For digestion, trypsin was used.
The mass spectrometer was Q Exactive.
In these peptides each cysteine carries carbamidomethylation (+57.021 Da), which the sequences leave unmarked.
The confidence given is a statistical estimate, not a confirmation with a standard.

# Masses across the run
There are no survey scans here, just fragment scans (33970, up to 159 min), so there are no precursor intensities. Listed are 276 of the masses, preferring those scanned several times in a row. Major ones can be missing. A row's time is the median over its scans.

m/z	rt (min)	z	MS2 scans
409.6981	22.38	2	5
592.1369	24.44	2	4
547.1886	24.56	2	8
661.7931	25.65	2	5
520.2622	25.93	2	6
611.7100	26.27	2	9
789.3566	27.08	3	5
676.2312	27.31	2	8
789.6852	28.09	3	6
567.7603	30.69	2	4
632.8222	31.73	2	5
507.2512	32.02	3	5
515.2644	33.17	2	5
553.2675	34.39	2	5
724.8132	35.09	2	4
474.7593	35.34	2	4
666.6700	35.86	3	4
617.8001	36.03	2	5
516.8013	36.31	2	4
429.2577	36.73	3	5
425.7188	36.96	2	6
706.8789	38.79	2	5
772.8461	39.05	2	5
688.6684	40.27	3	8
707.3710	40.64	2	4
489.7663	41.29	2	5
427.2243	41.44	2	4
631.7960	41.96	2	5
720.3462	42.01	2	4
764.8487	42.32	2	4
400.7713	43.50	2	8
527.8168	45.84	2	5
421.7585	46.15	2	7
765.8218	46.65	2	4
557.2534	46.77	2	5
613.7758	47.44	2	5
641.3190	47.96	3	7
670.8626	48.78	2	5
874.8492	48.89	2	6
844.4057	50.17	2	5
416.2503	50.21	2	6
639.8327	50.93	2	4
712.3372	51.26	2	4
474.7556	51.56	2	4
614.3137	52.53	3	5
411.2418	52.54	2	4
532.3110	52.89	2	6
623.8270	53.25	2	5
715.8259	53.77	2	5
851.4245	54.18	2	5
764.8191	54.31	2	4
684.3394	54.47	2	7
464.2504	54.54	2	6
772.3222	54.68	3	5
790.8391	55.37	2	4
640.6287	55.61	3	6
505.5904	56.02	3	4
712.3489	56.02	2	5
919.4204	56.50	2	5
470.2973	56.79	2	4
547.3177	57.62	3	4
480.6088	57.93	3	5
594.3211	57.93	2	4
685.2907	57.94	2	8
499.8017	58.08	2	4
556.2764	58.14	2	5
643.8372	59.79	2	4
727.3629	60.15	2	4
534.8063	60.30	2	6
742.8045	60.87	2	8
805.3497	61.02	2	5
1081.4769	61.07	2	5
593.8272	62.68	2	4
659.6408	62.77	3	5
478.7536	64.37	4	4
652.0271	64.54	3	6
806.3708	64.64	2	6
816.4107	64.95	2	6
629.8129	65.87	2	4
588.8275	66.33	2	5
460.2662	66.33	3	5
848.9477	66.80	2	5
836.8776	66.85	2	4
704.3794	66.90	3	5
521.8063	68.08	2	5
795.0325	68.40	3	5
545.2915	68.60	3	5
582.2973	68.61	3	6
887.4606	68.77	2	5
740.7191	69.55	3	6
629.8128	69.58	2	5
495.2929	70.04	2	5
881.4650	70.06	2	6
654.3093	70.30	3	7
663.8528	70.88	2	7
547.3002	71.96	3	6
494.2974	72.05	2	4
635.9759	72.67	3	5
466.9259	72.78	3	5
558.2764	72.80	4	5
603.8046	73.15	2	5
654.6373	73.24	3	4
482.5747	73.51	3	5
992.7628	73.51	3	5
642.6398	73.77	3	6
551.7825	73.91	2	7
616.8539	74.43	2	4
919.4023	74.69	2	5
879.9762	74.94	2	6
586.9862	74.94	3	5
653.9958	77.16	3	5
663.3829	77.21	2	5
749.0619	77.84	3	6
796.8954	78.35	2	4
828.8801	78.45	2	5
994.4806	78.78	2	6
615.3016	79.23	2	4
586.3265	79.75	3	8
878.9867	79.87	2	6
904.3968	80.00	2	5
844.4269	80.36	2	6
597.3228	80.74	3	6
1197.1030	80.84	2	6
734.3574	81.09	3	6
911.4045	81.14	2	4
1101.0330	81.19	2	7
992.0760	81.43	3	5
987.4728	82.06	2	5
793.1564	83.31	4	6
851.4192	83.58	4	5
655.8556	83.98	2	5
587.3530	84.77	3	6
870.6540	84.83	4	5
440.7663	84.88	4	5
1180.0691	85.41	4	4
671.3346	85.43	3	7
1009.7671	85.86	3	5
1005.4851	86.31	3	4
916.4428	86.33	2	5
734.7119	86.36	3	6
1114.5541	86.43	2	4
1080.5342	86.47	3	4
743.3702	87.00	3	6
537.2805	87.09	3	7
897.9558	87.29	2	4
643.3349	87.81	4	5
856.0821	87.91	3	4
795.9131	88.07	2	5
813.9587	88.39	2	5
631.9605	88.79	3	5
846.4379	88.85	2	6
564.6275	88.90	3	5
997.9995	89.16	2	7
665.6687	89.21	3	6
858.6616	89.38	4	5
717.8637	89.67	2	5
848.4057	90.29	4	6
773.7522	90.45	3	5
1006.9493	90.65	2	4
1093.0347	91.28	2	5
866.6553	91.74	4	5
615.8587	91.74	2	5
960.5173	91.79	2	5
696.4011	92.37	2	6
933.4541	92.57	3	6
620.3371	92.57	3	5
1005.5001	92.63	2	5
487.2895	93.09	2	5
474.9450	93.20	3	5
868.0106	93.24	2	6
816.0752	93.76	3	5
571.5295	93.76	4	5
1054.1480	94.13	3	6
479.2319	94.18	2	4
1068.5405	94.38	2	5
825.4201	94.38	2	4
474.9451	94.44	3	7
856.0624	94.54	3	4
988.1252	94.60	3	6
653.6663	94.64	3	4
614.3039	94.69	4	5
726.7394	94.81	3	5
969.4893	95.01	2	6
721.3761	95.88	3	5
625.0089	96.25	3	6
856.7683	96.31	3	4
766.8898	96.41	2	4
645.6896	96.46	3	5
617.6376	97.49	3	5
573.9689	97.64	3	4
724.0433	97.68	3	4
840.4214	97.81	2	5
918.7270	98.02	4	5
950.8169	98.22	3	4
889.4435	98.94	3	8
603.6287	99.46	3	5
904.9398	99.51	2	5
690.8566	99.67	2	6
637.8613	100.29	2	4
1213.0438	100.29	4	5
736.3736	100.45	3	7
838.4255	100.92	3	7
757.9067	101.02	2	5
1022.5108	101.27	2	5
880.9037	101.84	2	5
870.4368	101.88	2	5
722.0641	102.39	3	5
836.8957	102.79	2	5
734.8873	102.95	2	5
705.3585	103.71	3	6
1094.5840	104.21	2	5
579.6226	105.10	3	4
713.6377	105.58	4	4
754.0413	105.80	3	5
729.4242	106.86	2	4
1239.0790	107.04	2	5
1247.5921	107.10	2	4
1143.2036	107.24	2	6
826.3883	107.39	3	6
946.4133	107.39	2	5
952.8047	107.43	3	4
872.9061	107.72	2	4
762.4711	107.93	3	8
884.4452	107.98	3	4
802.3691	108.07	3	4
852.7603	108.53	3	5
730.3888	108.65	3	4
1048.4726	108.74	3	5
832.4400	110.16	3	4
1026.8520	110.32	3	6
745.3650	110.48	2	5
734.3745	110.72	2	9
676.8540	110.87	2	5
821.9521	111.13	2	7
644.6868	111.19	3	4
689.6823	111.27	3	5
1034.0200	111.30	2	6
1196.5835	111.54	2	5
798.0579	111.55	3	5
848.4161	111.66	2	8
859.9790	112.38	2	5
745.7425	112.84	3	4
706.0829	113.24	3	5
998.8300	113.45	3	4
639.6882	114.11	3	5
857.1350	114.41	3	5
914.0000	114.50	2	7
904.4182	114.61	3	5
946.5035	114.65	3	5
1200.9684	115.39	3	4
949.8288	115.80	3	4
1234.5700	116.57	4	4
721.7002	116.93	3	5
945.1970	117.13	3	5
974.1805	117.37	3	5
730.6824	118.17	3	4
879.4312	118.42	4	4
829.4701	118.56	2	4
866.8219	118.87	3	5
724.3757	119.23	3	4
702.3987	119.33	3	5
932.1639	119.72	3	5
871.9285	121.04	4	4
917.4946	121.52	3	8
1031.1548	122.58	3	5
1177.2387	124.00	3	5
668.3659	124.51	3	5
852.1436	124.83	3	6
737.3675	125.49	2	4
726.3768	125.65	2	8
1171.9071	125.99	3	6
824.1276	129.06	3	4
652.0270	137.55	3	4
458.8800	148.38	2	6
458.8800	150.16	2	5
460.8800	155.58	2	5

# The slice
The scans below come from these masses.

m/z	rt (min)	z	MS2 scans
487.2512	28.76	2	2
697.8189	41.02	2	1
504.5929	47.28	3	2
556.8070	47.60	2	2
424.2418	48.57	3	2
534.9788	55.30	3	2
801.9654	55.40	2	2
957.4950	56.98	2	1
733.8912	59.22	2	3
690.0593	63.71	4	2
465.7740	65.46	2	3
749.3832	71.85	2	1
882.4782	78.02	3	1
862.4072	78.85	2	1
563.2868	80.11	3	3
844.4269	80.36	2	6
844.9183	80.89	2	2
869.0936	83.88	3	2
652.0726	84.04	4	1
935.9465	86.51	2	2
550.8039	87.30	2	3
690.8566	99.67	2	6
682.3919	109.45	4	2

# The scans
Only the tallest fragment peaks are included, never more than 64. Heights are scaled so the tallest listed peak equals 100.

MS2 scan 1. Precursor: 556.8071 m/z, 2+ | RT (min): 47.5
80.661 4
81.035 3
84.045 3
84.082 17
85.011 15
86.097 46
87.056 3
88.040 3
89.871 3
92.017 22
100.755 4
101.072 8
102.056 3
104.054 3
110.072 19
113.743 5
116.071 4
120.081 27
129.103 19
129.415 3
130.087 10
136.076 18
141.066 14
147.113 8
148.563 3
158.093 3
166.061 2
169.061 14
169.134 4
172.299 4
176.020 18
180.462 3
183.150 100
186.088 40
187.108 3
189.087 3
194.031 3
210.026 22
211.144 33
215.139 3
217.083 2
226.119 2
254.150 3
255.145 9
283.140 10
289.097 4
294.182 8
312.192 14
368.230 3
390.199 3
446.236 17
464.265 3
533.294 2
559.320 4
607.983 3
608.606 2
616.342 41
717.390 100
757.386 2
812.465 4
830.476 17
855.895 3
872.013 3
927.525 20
Peak labels: y1 at 116.071; y4 at 446.236; y5 at 559.320; y6 at 616.342; y7 at 717.390; y8 at 830.476; y9 at 927.525; y9 2+ at 464.265; b2 at 186.088; b3 at 283.140; y8-H2O at 812.465; b2-NH3 at 169.061; a2 at 158.093; a3 at 255.145; int PI-CO at 183.150; int PI at 211.144; int IT at 215.139; int PIT-H2O at 294.182; int PIT at 312.192; immonium L/I at 86.097; immonium N at 87.056
Peptide: ANPITGISSRP - 99%

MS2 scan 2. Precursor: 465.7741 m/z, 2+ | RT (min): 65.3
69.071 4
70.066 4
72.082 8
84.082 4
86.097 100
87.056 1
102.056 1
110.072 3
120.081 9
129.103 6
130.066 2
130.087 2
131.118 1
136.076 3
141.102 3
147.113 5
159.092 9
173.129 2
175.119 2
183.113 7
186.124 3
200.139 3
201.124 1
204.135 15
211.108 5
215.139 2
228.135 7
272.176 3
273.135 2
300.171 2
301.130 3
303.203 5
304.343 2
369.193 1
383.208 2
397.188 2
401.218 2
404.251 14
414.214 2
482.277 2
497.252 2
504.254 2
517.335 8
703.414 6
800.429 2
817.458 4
Peak labels: y1 at 147.113; y2 at 204.135; y3 at 303.203; y4 at 404.251; y5 at 517.335; y6 at 703.414; y7 at 817.458; b2 at 228.135; b3 at 414.214; y1-H2O at 129.103; y1-NH3 at 130.087; y2-H2O at 186.124; y7-NH3 at 800.429; b2-NH3 at 211.108; b3-NH3 at 397.188; a2 at 200.139; int TV-CO at 173.129; int TV-H2O at 183.113; int TV at 201.124; int IT at 215.139; int WI-CO at 272.176; int NW-CO at 273.135; int WI at 300.171; int NW at 301.130; int WIT-H2O at 383.208; int WIT at 401.218; immonium V at 72.082; immonium K-NH3 at 84.082; immonium L/I at 86.097; immonium N at 87.056; immonium W at 159.092
Peptide: INWITVGK - 99%

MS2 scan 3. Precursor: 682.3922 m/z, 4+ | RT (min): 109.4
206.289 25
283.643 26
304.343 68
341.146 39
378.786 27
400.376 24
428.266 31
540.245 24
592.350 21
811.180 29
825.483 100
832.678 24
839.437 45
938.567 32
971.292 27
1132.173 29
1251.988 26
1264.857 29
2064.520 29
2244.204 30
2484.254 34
Peak labels: y8 at 825.483; y9 at 938.567; y16 3+ at 592.350; b3 at 428.266; b8 at 839.437; int PAGD at 341.146
Peptide: KWLPAGDALLQMITIHLPSPVVAQK - 60%

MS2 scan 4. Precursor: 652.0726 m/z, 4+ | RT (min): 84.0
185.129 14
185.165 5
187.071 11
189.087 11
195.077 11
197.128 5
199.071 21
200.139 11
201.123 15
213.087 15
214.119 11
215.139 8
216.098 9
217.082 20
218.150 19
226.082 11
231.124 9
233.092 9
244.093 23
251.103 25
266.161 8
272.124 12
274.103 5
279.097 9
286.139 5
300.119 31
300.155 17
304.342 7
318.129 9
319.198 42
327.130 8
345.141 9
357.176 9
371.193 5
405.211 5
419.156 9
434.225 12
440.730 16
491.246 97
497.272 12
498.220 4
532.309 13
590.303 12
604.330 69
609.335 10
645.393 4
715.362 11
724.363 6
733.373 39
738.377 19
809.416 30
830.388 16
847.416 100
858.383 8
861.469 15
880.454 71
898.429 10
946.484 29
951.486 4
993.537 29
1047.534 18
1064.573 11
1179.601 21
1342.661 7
Peak labels: y2 at 218.150; y3 at 319.198; y4 at 434.225; y5 at 491.246; y6 at 604.330; y7 at 733.373; y8 at 847.416; y9 at 946.484; y10 at 1047.534; b2 at 266.161; b5 at 609.335; b6 at 738.377; b7 at 809.416; b7 2+ at 405.211; b8 at 880.454; b8 2+ at 440.730; b9 at 993.537; b9 2+ at 497.272; b10 at 1064.573; b11 at 1179.601; b11 2+ at 590.303; b12 at 1342.661; y2-H2O at 200.139; y2-NH3 at 201.123; int AI at 185.129; int AD at 187.071; int SE-CO at 189.087; int TL-H2O at 197.128; int SE-H2O at 199.071; int VN at 214.119; int TL at 215.139; int NE-CO at 216.098; int SE at 217.082; int NE-H2O at 226.082; int YS-H2O at 233.092; int NE at 244.093; int YS at 251.103; int EAA at 272.124; int GDT at 274.103; int DY at 279.097; int LGD at 286.139; int SET-H2O at 300.119; int IAD at 300.155; int SET at 318.129; int GDTA at 345.141; int NEL at 357.176; int AIAD at 371.193
Peptide: KHETLEAAIADYSETVNELGDTAK - 99%

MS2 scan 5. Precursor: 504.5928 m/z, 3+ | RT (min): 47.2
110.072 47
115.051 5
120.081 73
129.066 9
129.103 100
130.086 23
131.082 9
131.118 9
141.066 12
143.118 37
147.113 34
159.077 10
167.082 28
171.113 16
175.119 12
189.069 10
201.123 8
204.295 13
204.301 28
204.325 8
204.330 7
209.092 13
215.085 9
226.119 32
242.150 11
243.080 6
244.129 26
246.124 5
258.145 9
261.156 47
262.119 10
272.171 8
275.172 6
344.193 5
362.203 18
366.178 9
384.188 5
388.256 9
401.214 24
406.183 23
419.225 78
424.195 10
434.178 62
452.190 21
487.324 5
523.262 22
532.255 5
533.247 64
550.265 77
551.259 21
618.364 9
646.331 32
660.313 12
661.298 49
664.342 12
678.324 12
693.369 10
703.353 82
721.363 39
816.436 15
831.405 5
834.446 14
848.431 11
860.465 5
Peak labels: y1 at 147.113; y2 at 261.156; y2 2+ at 131.082; y3 at 362.203; y4 at 419.225; y5 at 550.265; y6 at 678.324; y8 at 848.431; b4 at 452.190; b5 at 551.259; b6 at 664.342; b7 at 721.363; b8 at 834.446; y1-H2O at 129.103; y1-NH3 at 130.086; y2-NH3 at 244.129; y3-H2O at 344.193; y4-H2O at 401.214; y5-H2O at 532.255; y6-H2O at 660.313; y6-NH3 at 661.298; y8-NH3 at 831.405; b4-H2O at 434.178; b5-H2O at 533.247; b6-H2O at 646.331; b7-H2O at 703.353; b8-H2O at 816.436; a2 at 159.077; a4 at 424.195; a5 at 523.262; a7 at 693.369; int IG-CO at 143.118; int IG at 171.113; int MG at 189.069; int LQ at 242.150; immonium H at 110.072
Peptide: EGQHVIGLQMGTNK - 99%

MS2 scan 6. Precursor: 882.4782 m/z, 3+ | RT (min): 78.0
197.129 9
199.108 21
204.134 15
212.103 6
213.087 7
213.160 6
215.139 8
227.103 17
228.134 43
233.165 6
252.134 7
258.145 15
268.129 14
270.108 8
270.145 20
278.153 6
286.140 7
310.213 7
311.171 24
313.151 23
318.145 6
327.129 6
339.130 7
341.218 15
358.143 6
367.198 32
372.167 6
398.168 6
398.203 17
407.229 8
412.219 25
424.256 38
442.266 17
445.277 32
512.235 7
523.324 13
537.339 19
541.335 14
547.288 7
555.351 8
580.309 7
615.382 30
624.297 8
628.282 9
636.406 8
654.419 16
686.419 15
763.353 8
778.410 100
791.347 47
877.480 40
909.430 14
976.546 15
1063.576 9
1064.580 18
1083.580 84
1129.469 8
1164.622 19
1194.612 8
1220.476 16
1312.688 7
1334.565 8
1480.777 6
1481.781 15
Peak labels: y4 at 445.277; y6 at 615.382; y7 at 686.419; y11 at 1083.580; y13 at 1312.688; y15 at 1480.777; b2 at 228.134; b3 at 341.218; b4 at 442.266; b5 at 555.351; b6 at 654.419; y2-NH3 at 258.145; y5-NH3 at 541.335; y12-NH3 at 1194.612; b4-H2O at 424.256; b5-H2O at 537.339; b6-H2O at 636.406; int PAT-H2O at 252.134; int PST-H2O at 268.129; int PAT at 270.145; int PST at 286.140; int IVP at 310.213; int PND at 327.129; int PNDA at 398.168; int PATQ at 398.203; int PSTPE at 512.235; int PEPATQ at 624.297
Peptide: LNLTIVPSTPEPATQPNDAAGIGLQK - 90%

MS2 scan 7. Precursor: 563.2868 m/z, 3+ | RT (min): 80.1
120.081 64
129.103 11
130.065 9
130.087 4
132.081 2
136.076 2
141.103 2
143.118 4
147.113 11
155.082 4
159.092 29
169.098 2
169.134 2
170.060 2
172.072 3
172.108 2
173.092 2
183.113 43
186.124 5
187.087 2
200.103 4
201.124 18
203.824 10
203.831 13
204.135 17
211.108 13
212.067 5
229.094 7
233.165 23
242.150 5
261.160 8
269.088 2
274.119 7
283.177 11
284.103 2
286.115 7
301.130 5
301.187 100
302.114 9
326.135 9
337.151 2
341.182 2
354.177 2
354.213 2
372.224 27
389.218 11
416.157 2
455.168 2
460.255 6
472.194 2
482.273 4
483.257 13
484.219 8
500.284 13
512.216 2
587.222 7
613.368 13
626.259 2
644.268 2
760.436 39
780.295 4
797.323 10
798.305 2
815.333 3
Peak labels: y1 at 147.113; y2 at 204.135; y3 at 301.187; y4 at 372.224; y5 at 500.284; y6 at 613.368; y7 at 760.436; b5 at 644.268; b7 at 815.333; y1-H2O at 129.103; y1-NH3 at 130.087; y2-H2O at 186.124; y3-H2O at 283.177; y4-H2O at 354.213; y5-NH3 at 483.257; b2-H2O at 211.108; b3-H2O at 326.135; b4-H2O at 512.216; b5-H2O at 626.259; b7-H2O at 797.323; b7-NH3 at 798.305; a2 at 201.124; int AP-CO at 141.103; int PG at 155.082; int AP at 169.098; int NG at 172.072; int QA-CO at 172.108; int QA at 200.103; int NN at 229.094; int IF-CO at 233.165; int LQ at 242.150; int IF at 261.160; int DW-CO at 274.119; int NNG at 286.115; int WN at 301.130; int DW at 302.114; int QAPG at 354.177; int FLQ at 389.218; int DWN at 416.157; int FLQA at 460.255; int WNNG at 472.194; immonium F at 120.081; immonium W at 159.092
Peptide: EVDWNNGIFLQAPGK - 99%

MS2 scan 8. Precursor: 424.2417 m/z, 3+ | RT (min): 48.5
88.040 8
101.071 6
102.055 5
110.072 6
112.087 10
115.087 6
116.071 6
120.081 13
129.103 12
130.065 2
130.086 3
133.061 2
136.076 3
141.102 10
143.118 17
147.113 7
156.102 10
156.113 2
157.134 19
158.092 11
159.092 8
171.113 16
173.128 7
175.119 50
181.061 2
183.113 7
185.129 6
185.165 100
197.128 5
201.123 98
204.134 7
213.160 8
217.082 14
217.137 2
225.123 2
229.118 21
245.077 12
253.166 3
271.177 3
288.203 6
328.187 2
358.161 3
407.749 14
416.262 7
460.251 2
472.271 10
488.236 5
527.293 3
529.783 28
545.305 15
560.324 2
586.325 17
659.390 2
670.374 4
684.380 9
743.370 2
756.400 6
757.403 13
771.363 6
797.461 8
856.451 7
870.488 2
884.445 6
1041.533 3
Peak labels: nothing assigned
Peptide: no confident match

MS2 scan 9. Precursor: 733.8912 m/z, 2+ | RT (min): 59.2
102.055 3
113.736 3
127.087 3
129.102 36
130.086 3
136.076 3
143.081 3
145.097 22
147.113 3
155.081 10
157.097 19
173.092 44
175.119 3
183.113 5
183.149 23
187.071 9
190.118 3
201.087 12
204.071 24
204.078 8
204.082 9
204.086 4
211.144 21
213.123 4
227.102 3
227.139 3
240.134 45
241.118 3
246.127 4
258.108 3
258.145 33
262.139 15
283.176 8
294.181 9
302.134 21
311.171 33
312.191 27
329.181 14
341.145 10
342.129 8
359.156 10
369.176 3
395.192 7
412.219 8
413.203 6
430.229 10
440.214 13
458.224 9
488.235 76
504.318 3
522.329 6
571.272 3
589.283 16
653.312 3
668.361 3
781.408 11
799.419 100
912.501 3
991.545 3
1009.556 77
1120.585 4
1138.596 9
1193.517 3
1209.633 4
Peak labels: y1 at 147.113; y2 at 262.139; y4 at 488.235; y5 at 589.283; y7 at 799.419; y8 at 912.501; y9 at 1009.556; y10 at 1138.596; y11 at 1209.633; b2 at 157.097; b3 at 258.145; b4 at 329.181; b5 at 458.224; b7 at 668.361; y1-NH3 at 130.086; y5-H2O at 571.272; y7-H2O at 781.408; y9-H2O at 991.545; y10-H2O at 1120.585; b3-H2O at 240.134; b4-H2O at 311.171; b5-H2O at 440.214; a2 at 129.102; a5 at 430.229; int TA-CO at 145.097; int TA-H2O at 155.081; int TA at 173.092; int PI-CO at 183.149; int AE at 201.087; int PI at 211.144; int EP at 227.102; int PLT-H2O at 294.181; int TAE at 302.134; int PLT at 312.191; int PED at 342.129; int PIPLT at 522.329; int PLTPED at 653.312; immonium E at 102.055
Peptide: GVTAEPIPLTPEDK - 99%

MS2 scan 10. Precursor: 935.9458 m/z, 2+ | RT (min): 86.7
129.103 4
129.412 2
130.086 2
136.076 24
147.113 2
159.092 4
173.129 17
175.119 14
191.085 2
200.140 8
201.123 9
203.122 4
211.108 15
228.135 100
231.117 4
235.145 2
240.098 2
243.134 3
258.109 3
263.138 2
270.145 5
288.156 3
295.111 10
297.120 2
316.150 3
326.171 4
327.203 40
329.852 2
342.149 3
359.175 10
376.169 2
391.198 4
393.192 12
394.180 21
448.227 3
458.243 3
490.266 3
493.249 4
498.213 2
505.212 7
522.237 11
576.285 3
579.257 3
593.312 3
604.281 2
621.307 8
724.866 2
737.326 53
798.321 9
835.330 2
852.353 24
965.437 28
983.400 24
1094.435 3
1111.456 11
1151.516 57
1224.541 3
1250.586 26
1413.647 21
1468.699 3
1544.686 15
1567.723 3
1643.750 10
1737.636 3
Peak labels: y1 at 175.119; y3 at 393.192; y4 at 522.237; y5 at 579.257; y7 at 737.326; y8 at 852.353; y9 at 965.437; y10 at 1151.516; y11 at 1250.586; y12 at 1413.647; y13 at 1544.686; y14 at 1643.750; b2 at 228.135; b3 at 327.203; b4 at 458.243; b5 at 621.307; y3-NH3 at 376.169; y4-NH3 at 505.212; y8-NH3 at 835.330; b2-NH3 at 211.108; b5-NH3 at 604.281; a2 at 200.140; a5 at 593.312; int VM-CO at 203.122; int VM at 231.117; int YV-CO at 235.145; int YV at 263.138; int MY at 295.111; int QVM at 359.175; int VMY at 394.180; int VMYV at 493.249; immonium Y at 136.076; immonium W at 159.092
Peptide: VQVMYVWIDGTGESMR - 99%
Likely co-fragmented peptide: SISMTSFTQQEIETLQGQGNEYCR/3 at m/z 936.43, with b2 at 201.123; b3 at 288.156; y3 at 498.213; y6 at 798.321; y8 at 983.400; y9 at 1111.456; y10 at 1224.541; y13 at 1567.723

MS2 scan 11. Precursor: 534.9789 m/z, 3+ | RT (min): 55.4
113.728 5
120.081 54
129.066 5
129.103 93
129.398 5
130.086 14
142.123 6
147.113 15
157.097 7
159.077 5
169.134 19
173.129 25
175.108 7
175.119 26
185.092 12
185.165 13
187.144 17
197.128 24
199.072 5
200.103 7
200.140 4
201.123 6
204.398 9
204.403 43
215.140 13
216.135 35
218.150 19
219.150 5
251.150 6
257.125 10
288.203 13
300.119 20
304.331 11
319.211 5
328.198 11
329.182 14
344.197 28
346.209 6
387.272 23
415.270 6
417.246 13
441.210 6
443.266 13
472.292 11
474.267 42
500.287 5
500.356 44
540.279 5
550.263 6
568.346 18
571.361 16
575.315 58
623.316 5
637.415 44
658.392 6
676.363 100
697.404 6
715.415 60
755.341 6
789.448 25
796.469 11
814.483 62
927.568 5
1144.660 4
Peak labels: y1 at 147.113; y2 at 218.150; y3 at 346.209; y4 at 417.246; y5 at 474.267; y6 at 575.315; y7 at 676.363; y8 at 789.448; b2 at 157.097; b6 at 568.346; b7 at 715.415; b8 at 814.483; b9 at 927.568; y1-NH3 at 130.086; y2-H2O at 200.140; y2-NH3 at 201.123; y3-H2O at 328.198; y3-NH3 at 329.182; b7-H2O at 697.404; b8-H2O at 796.469; a2 at 129.103; a3 at 216.135; int GA at 129.066; int TG at 159.077; int PV-CO at 169.134; int IT-CO at 187.144; int PV at 197.128; int AQ at 200.103; int IT at 215.140; int GAQ at 257.125; int PVF at 344.197; int PVFV at 443.266; int KPVF at 472.292; immonium F at 120.081
Peptide: GVSKPVFVITTGAQAK - 99%

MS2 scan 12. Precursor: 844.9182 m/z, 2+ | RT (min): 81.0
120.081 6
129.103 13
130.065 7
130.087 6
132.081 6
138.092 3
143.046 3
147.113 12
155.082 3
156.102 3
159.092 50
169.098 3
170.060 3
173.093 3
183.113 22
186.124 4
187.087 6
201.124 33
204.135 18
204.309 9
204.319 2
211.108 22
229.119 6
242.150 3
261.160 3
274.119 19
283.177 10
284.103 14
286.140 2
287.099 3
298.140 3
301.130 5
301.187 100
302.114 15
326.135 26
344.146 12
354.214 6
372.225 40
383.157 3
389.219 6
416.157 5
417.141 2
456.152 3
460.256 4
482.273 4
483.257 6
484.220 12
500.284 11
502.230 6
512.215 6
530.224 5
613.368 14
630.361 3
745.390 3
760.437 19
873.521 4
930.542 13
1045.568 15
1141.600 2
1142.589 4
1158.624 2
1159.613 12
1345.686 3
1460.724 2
Relative to scan 7, this peptide measures about 0.98 Da heavier. The peaks in common include scan 7's y1, y2, y3, y4, y5, y6 and y7.
Peak labels: y1 at 147.113; y2 at 204.135; y3 at 301.187; y4 at 372.225; y5 at 500.284; y6 at 613.368; y7 at 760.437; y8 at 873.521; y9 at 930.542; y10 at 1045.568; y11 at 1159.613; y12 at 1345.686; y13 at 1460.724; b2 at 229.119; b3 at 344.146; b4 at 530.224; y1-H2O at 129.103; y1-NH3 at 130.087; y2-H2O at 186.124; y3-H2O at 283.177; y4-H2O at 354.214; y5-NH3 at 483.257; y11-NH3 at 1142.589; b2-H2O at 211.108; b3-H2O at 326.135; b4-H2O at 512.215; a2 at 201.124; a4 at 502.230; int PG at 155.082; int AP at 169.098; int LQ at 242.150; int IF at 261.160; int DW-CO at 274.119; int N(deam)GI at 286.140; int NN(deam)G at 287.099; int WN at 301.130; int DW at 302.114; int FLQ at 389.219; int DWN at 416.157; int FLQA at 460.256; immonium F at 120.081; immonium W at 159.092
Peptide: EVDWNN(deam)GIFLQAPGK - 99%

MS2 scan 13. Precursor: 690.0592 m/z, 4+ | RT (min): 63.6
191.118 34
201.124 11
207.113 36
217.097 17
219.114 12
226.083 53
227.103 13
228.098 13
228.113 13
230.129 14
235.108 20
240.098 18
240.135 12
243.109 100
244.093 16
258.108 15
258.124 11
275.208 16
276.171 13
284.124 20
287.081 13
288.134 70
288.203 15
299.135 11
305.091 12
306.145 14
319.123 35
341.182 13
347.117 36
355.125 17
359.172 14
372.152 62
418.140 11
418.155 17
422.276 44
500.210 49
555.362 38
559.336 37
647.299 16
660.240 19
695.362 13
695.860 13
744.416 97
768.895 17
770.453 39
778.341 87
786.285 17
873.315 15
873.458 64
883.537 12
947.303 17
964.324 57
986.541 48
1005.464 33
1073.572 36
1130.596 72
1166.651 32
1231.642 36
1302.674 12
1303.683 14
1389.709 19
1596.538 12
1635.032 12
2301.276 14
Peak labels: y2 at 275.208; y3 at 422.276; y4 at 559.336; y6 at 744.416; y7 at 873.458; y8 at 986.541; y9 at 1073.572; y10 at 1130.596; y11 at 1231.642; y12 at 1302.674; y13 at 1389.709; y13 2+ at 695.362; y14 2+ at 768.895; b2 at 243.109; b3 at 372.152; b4 at 500.210; b5 at 660.240; b8 at 964.324; b2-NH3 at 226.083; b3-NH3 at 355.125; b7-H2O at 786.285; b8-NH3 at 947.303; int AF-CO at 191.118; int SL at 201.124; int FS-CO at 207.113; int FS-H2O at 217.097; int AF at 219.114; int WA-CO at 230.129; int FS at 235.108; int QE-H2O at 240.098; int QE at 258.108; int WA at 258.124; int FK at 276.171; int CGS-H2O at 287.081; int AFS-H2O at 288.134; int CGS at 305.091; int AFS at 306.145; int CW-CO at 319.123; int CW at 347.117; int EQC at 418.140; int CWA at 418.155; y13 2+ 13C at 695.860; y12 13C at 1303.683
Peptide: NQEQCGSCWAFSATGSLEGQHFKK - 99%

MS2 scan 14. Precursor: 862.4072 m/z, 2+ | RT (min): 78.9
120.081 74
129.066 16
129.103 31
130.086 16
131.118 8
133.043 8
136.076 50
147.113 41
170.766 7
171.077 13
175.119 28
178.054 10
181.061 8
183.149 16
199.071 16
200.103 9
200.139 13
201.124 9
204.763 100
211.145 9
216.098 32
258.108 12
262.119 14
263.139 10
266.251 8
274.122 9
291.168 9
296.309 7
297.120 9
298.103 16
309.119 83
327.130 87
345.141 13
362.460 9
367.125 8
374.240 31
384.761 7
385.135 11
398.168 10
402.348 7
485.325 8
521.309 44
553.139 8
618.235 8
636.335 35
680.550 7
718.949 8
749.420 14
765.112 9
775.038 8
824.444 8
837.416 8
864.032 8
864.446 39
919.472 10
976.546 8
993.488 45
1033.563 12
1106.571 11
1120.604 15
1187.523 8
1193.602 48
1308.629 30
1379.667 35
Peak labels: y1 at 147.113; y3 at 374.240; y4 at 521.309; y5 at 636.335; y6 at 749.420; y7 at 864.446; y8 at 993.488; y9 at 1106.571; y10 at 1193.602; y11 at 1308.629; y12 at 1379.667; b3 at 345.141; b6 at 618.235; y1-H2O at 129.103; y1-NH3 at 130.086; b2-H2O at 199.071; b3-H2O at 327.130; b4-H2O at 398.168; int QA at 200.103; int SL at 201.124; int SQ at 216.098; int FN at 262.119; immonium F at 120.081
Peptide: ESQADSLEDLDFNLK - 99%

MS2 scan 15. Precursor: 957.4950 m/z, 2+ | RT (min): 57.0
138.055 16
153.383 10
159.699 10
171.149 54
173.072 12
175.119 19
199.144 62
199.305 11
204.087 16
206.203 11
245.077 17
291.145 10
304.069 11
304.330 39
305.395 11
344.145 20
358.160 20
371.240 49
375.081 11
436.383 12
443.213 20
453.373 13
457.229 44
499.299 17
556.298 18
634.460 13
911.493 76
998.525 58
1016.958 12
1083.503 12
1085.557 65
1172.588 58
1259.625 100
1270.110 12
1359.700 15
Peak labels: y1 at 175.119; y3 at 371.240; y4 at 499.299; y8 at 911.493; y9 at 998.525; y10 at 1085.557; y11 at 1172.588; y12 at 1259.625; b2 at 199.144; b5 at 556.298; a2 at 171.149; int DE at 245.077; int DEV at 344.145; int LDE at 358.160; int VLDE at 457.229
Peptide: VVLDEVSSSSPSEVQPVR - 99%

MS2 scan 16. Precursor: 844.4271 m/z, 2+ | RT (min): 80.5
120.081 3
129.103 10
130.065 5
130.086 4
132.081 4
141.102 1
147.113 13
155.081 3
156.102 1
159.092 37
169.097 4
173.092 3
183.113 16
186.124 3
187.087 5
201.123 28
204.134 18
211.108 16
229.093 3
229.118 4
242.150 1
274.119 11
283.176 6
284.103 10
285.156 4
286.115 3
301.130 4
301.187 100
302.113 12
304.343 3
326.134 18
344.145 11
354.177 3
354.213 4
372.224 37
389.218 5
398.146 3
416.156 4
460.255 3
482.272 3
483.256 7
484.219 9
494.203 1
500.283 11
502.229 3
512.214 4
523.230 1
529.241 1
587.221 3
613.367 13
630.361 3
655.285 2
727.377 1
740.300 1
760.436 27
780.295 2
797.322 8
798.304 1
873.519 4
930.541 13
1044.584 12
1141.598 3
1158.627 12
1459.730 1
The same neutral mass as scan 7, at another charge and at about the same time. The peaks in common include that scan's y1, y2, y3, y4, y5, y6 and y7.
Peak labels: y1 at 147.113; y2 at 204.134; y3 at 301.187; y4 at 372.224; y5 at 500.283; y6 at 613.367; y7 at 760.436; y8 at 873.519; y9 at 930.541; y10 at 1044.584; y11 at 1158.627; y13 at 1459.730; b2 at 229.118; b3 at 344.145; y1-H2O at 129.103; y1-NH3 at 130.086; y2-H2O at 186.124; y3-H2O at 283.176; y4-H2O at 354.213; y5-NH3 at 483.256; y11-NH3 at 1141.598; b2-H2O at 211.108; b3-H2O at 326.134; b4-H2O at 512.214; b6-H2O at 740.300; b7-H2O at 797.322; b7-NH3 at 798.304; a2 at 201.123; int AP-CO at 141.102; int PG at 155.081; int AP at 169.097; int NN at 229.093; int LQ at 242.150; int DW-CO at 274.119; int NGI at 285.156; int NNG at 286.115; int WN at 301.130; int DW at 302.113; int QAPG at 354.177; int FLQ at 389.218; int DWN at 416.156; int FLQA at 460.255; immonium F at 120.081; immonium W at 159.092
Peptide: EVDWNNGIFLQAPGK - 99%

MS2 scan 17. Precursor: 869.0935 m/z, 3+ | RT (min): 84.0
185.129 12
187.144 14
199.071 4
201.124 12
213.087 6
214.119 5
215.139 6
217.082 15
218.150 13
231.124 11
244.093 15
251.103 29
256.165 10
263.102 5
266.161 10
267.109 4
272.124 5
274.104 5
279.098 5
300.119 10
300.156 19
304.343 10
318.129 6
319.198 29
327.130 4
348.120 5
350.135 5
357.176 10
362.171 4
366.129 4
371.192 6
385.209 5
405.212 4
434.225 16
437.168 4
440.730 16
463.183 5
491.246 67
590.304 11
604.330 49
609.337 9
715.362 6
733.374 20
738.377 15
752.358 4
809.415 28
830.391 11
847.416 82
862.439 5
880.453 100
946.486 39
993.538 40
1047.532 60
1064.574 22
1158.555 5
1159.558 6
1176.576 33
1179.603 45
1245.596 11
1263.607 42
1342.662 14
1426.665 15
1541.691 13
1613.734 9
Same neutral mass as scan 4, at another charge and at about the same time. Recurring here: that scan's y3, y4, y5, y6, y7, y8, y9 and y10.
Peak labels: y2 at 218.150; y3 at 319.198; y4 at 434.225; y5 at 491.246; y6 at 604.330; y7 at 733.374; y8 at 847.416; y9 at 946.486; y10 at 1047.532; y11 at 1176.576; y12 at 1263.607; y13 at 1426.665; y14 at 1541.691; b2 at 266.161; b5 at 609.337; b6 at 738.377; b7 at 809.415; b7 2+ at 405.212; b8 at 880.453; b8 2+ at 440.730; b9 at 993.538; b10 at 1064.574; b11 at 1179.603; b11 2+ at 590.304; b12 at 1342.662; b15 2+ at 830.391; y2-NH3 at 201.124; y11-H2O at 1158.555; y11-NH3 at 1159.558; y12-H2O at 1245.596; b8-H2O at 862.439; int AI at 185.129; int TL-CO at 187.144; int SE-H2O at 199.071; int VN at 214.119; int TL at 215.139; int SE at 217.082; int NE at 244.093; int YS at 251.103; int AAI at 256.165; int HE at 267.109; int EAA at 272.124; int GDT at 274.104; int DY at 279.098; int SET-H2O at 300.119; int IAD at 300.156; int SET at 318.129; int DYS-H2O at 348.120; int ADY at 350.135; int NEL at 357.176; int DYS at 366.129; int AIAD at 371.192; int LEAA at 385.209; int ADYS at 437.168
Peptide: KHETLEAAIADYSETVNELGDTAK - 99%

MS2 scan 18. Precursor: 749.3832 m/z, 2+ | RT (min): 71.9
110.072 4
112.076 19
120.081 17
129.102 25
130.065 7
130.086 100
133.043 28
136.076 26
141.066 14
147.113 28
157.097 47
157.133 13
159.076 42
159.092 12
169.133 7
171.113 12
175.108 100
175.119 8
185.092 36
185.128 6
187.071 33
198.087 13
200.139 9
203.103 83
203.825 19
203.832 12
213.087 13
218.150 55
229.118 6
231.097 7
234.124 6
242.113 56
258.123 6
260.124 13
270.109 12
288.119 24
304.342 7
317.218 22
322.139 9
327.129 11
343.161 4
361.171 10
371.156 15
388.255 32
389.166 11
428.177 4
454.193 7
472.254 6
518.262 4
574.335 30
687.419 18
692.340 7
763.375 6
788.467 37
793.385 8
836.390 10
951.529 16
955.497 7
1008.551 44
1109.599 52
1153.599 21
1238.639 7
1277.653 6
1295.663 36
Peak labels: y1 at 147.113; y2 at 218.150; y3 at 317.218; y4 at 388.255; y5 at 574.335; y6 at 687.419; y7 at 788.467; y8 at 951.529; y9 at 1008.551; y10 at 1109.599; y11 at 1238.639; y12 at 1295.663; b2 at 203.103; b3 at 260.124; b4 at 389.166; y1-H2O at 129.102; y1-NH3 at 130.086; y2-H2O at 200.139; y12-H2O at 1277.653; b2-H2O at 185.092; b3-H2O at 242.113; b4-H2O at 371.156; a2 at 175.108; a4 at 361.171; int TG-H2O at 141.066; int TG at 159.076; int AV at 171.113; int GE at 187.071; int ET-H2O at 213.087; int ET at 231.097; int WA at 258.123; int TGE-H2O at 270.109; int TGE at 288.119; int TGY at 322.139; int TLWA at 472.254; immonium Y at 136.076; immonium W at 159.092
Peptide: TTGETGYTLWAVAK - 99%

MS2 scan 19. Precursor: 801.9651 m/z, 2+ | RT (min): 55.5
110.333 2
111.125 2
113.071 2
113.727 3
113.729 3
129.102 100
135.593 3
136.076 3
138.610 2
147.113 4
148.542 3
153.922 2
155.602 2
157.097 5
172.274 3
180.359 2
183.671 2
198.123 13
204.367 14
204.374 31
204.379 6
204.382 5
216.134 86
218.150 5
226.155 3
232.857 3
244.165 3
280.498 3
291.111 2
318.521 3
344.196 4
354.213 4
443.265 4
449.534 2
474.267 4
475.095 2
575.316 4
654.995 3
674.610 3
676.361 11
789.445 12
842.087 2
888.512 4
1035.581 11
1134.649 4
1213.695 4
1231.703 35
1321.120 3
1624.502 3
Same neutral mass as scan 11, at another charge and at about the same time. Shared peaks include that scan's b2, y1, y2, y5, y6, y7 and y8.
Peak labels: y1 at 147.113; y2 at 218.150; y5 at 474.267; y6 at 575.316; y7 at 676.361; y8 at 789.445; y9 at 888.512; y10 at 1035.581; y11 at 1134.649; y12 at 1231.703; b2 at 157.097; y12-H2O at 1213.695; b4-H2O at 354.213; a2 at 129.102; a3 at 216.134; int KP at 226.155; int PVF at 344.196; int PVFV at 443.265
Peptide: GVSKPVFVITTGAQAK - 99%

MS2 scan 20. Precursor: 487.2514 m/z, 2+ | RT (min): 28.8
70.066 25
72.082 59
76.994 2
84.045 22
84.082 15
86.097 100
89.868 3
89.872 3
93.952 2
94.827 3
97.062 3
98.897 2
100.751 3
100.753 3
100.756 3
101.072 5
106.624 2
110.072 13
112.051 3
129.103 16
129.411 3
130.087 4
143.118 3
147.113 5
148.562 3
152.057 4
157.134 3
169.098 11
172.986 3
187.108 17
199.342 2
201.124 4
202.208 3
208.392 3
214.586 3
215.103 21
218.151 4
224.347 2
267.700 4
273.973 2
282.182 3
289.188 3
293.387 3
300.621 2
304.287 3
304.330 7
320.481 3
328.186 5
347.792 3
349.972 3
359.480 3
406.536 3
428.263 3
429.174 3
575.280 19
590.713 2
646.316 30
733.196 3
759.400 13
Peak labels: y1 at 147.113; y2 at 218.151; y3 at 289.188; y6 at 575.280; y7 at 646.316; y8 at 759.400; b2 at 215.103; b3 at 328.186; y1-H2O at 129.103; y1-NH3 at 130.087; y2-NH3 at 201.124; a2 at 187.108; immonium V at 72.082; immonium K-NH3 at 84.082; immonium L/I at 86.097
Peptide: VDIAGNDAAK - 99%

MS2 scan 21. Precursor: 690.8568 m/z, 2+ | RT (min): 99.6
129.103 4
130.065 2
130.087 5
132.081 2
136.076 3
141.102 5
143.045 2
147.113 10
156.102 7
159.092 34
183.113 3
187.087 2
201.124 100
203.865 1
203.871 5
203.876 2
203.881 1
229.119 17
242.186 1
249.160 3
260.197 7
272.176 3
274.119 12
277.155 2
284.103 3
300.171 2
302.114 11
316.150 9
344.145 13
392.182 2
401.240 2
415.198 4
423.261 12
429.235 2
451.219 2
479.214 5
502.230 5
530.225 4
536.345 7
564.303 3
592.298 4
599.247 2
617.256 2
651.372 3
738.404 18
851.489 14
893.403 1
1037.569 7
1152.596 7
Peak labels: y1 at 147.113; y2 at 260.197; y3 at 423.261; y4 at 536.345; y5 at 651.372; y6 at 738.404; y7 at 851.489; y8 at 1037.569; y9 at 1152.596; b2 at 229.119; b3 at 344.145; b4 at 530.225; y1-H2O at 129.103; y1-NH3 at 130.087; y2-H2O at 242.186; a2 at 201.124; a3 at 316.150; a4 at 502.230; int IY-CO at 249.160; int WL-CO at 272.176; int DW-CO at 274.119; int IY at 277.155; int WL at 300.171; int DW at 302.114; int DIY at 392.182; int IDW at 415.198; int LSDI at 429.235; int SDIY at 479.214; immonium Y at 136.076; immonium W at 159.092
Peptide: DIDWLSDIYLK - 99%

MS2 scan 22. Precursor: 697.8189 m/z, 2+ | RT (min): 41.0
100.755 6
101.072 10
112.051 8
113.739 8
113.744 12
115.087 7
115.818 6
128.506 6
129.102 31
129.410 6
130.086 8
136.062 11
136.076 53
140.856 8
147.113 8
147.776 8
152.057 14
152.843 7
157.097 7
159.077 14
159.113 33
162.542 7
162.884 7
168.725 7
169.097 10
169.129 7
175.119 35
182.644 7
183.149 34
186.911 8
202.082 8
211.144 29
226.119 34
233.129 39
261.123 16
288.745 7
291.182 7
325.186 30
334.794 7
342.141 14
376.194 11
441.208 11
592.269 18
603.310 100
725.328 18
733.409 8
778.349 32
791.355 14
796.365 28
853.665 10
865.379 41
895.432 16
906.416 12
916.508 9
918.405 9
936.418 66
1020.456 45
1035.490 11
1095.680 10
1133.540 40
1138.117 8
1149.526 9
Peak labels: y1 at 175.119; y3 at 376.194; y5 at 592.269; y6 at 778.349; y7 at 865.379; y8 at 936.418; y9 at 1035.490; y11 at 1149.526; b2 at 159.077; y8-H2O at 918.405; b5-H2O at 342.141; b6-H2O at 441.208; int GSG at 202.082
Peptide: TGSGGVASWSESNR - 99%

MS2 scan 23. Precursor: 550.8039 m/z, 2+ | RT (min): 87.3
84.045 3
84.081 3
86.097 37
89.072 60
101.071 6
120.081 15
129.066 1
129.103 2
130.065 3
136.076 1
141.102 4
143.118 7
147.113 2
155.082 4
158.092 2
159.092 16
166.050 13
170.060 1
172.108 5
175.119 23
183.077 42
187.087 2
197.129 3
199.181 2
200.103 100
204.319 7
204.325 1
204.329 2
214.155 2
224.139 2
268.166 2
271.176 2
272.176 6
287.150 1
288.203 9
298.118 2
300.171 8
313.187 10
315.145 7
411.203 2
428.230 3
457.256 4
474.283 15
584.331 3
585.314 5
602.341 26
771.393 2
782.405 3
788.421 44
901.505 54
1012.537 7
Peak labels: y1 at 175.119; y2 at 288.203; y3 at 474.283; y4 at 602.341; y5 at 788.421; y6 at 901.505; b2 at 200.103; b3 at 313.187; y1-NH3 at 158.092; y2-NH3 at 271.176; y3-NH3 at 457.256; y4-H2O at 584.331; y4-NH3 at 585.314; y5-NH3 at 771.393; y7-NH3 at 1012.537; b2-NH3 at 183.077; a2 at 172.108; int LW-CO at 272.176; int WQ-CO at 287.150; int LW at 300.171; int WQ at 315.145; int QLW at 428.230; immonium Q-NH3 at 84.045; immonium L/I at 86.097; immonium Q at 101.071; immonium W at 159.092
Peptide: AQLWQWLR - 99%

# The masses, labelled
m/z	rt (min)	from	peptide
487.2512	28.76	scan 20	VDIAGNDAAK
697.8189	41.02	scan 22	TGSGGVASWSESNR
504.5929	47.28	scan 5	EGQHVIGLQMGTNK
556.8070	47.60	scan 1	ANPITGISSRP
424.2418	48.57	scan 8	unlabelled
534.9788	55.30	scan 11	GVSKPVFVITTGAQAK
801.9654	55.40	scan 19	GVSKPVFVITTGAQAK
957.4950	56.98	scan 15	VVLDEVSSSSPSEVQPVR
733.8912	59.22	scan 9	GVTAEPIPLTPEDK
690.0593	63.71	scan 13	NQEQCGSCWAFSATGSLEGQHFKK
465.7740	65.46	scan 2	INWITVGK
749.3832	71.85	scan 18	TTGETGYTLWAVAK
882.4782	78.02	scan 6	LNLTIVPSTPEPATQPNDAAGIGLQK
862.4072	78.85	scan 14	ESQADSLEDLDFNLK
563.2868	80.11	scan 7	EVDWNNGIFLQAPGK
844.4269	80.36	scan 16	EVDWNNGIFLQAPGK
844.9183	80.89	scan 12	EVDWNN(deam)GIFLQAPGK
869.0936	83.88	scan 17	KHETLEAAIADYSETVNELGDTAK
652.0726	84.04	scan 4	KHETLEAAIADYSETVNELGDTAK
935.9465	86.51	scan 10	VQVMYVWIDGTGESMR
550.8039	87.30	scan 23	AQLWQWLR
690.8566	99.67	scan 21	DIDWLSDIYLK
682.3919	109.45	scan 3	KWLPAGDALLQMITIHLPSPVVAQK (uncertain)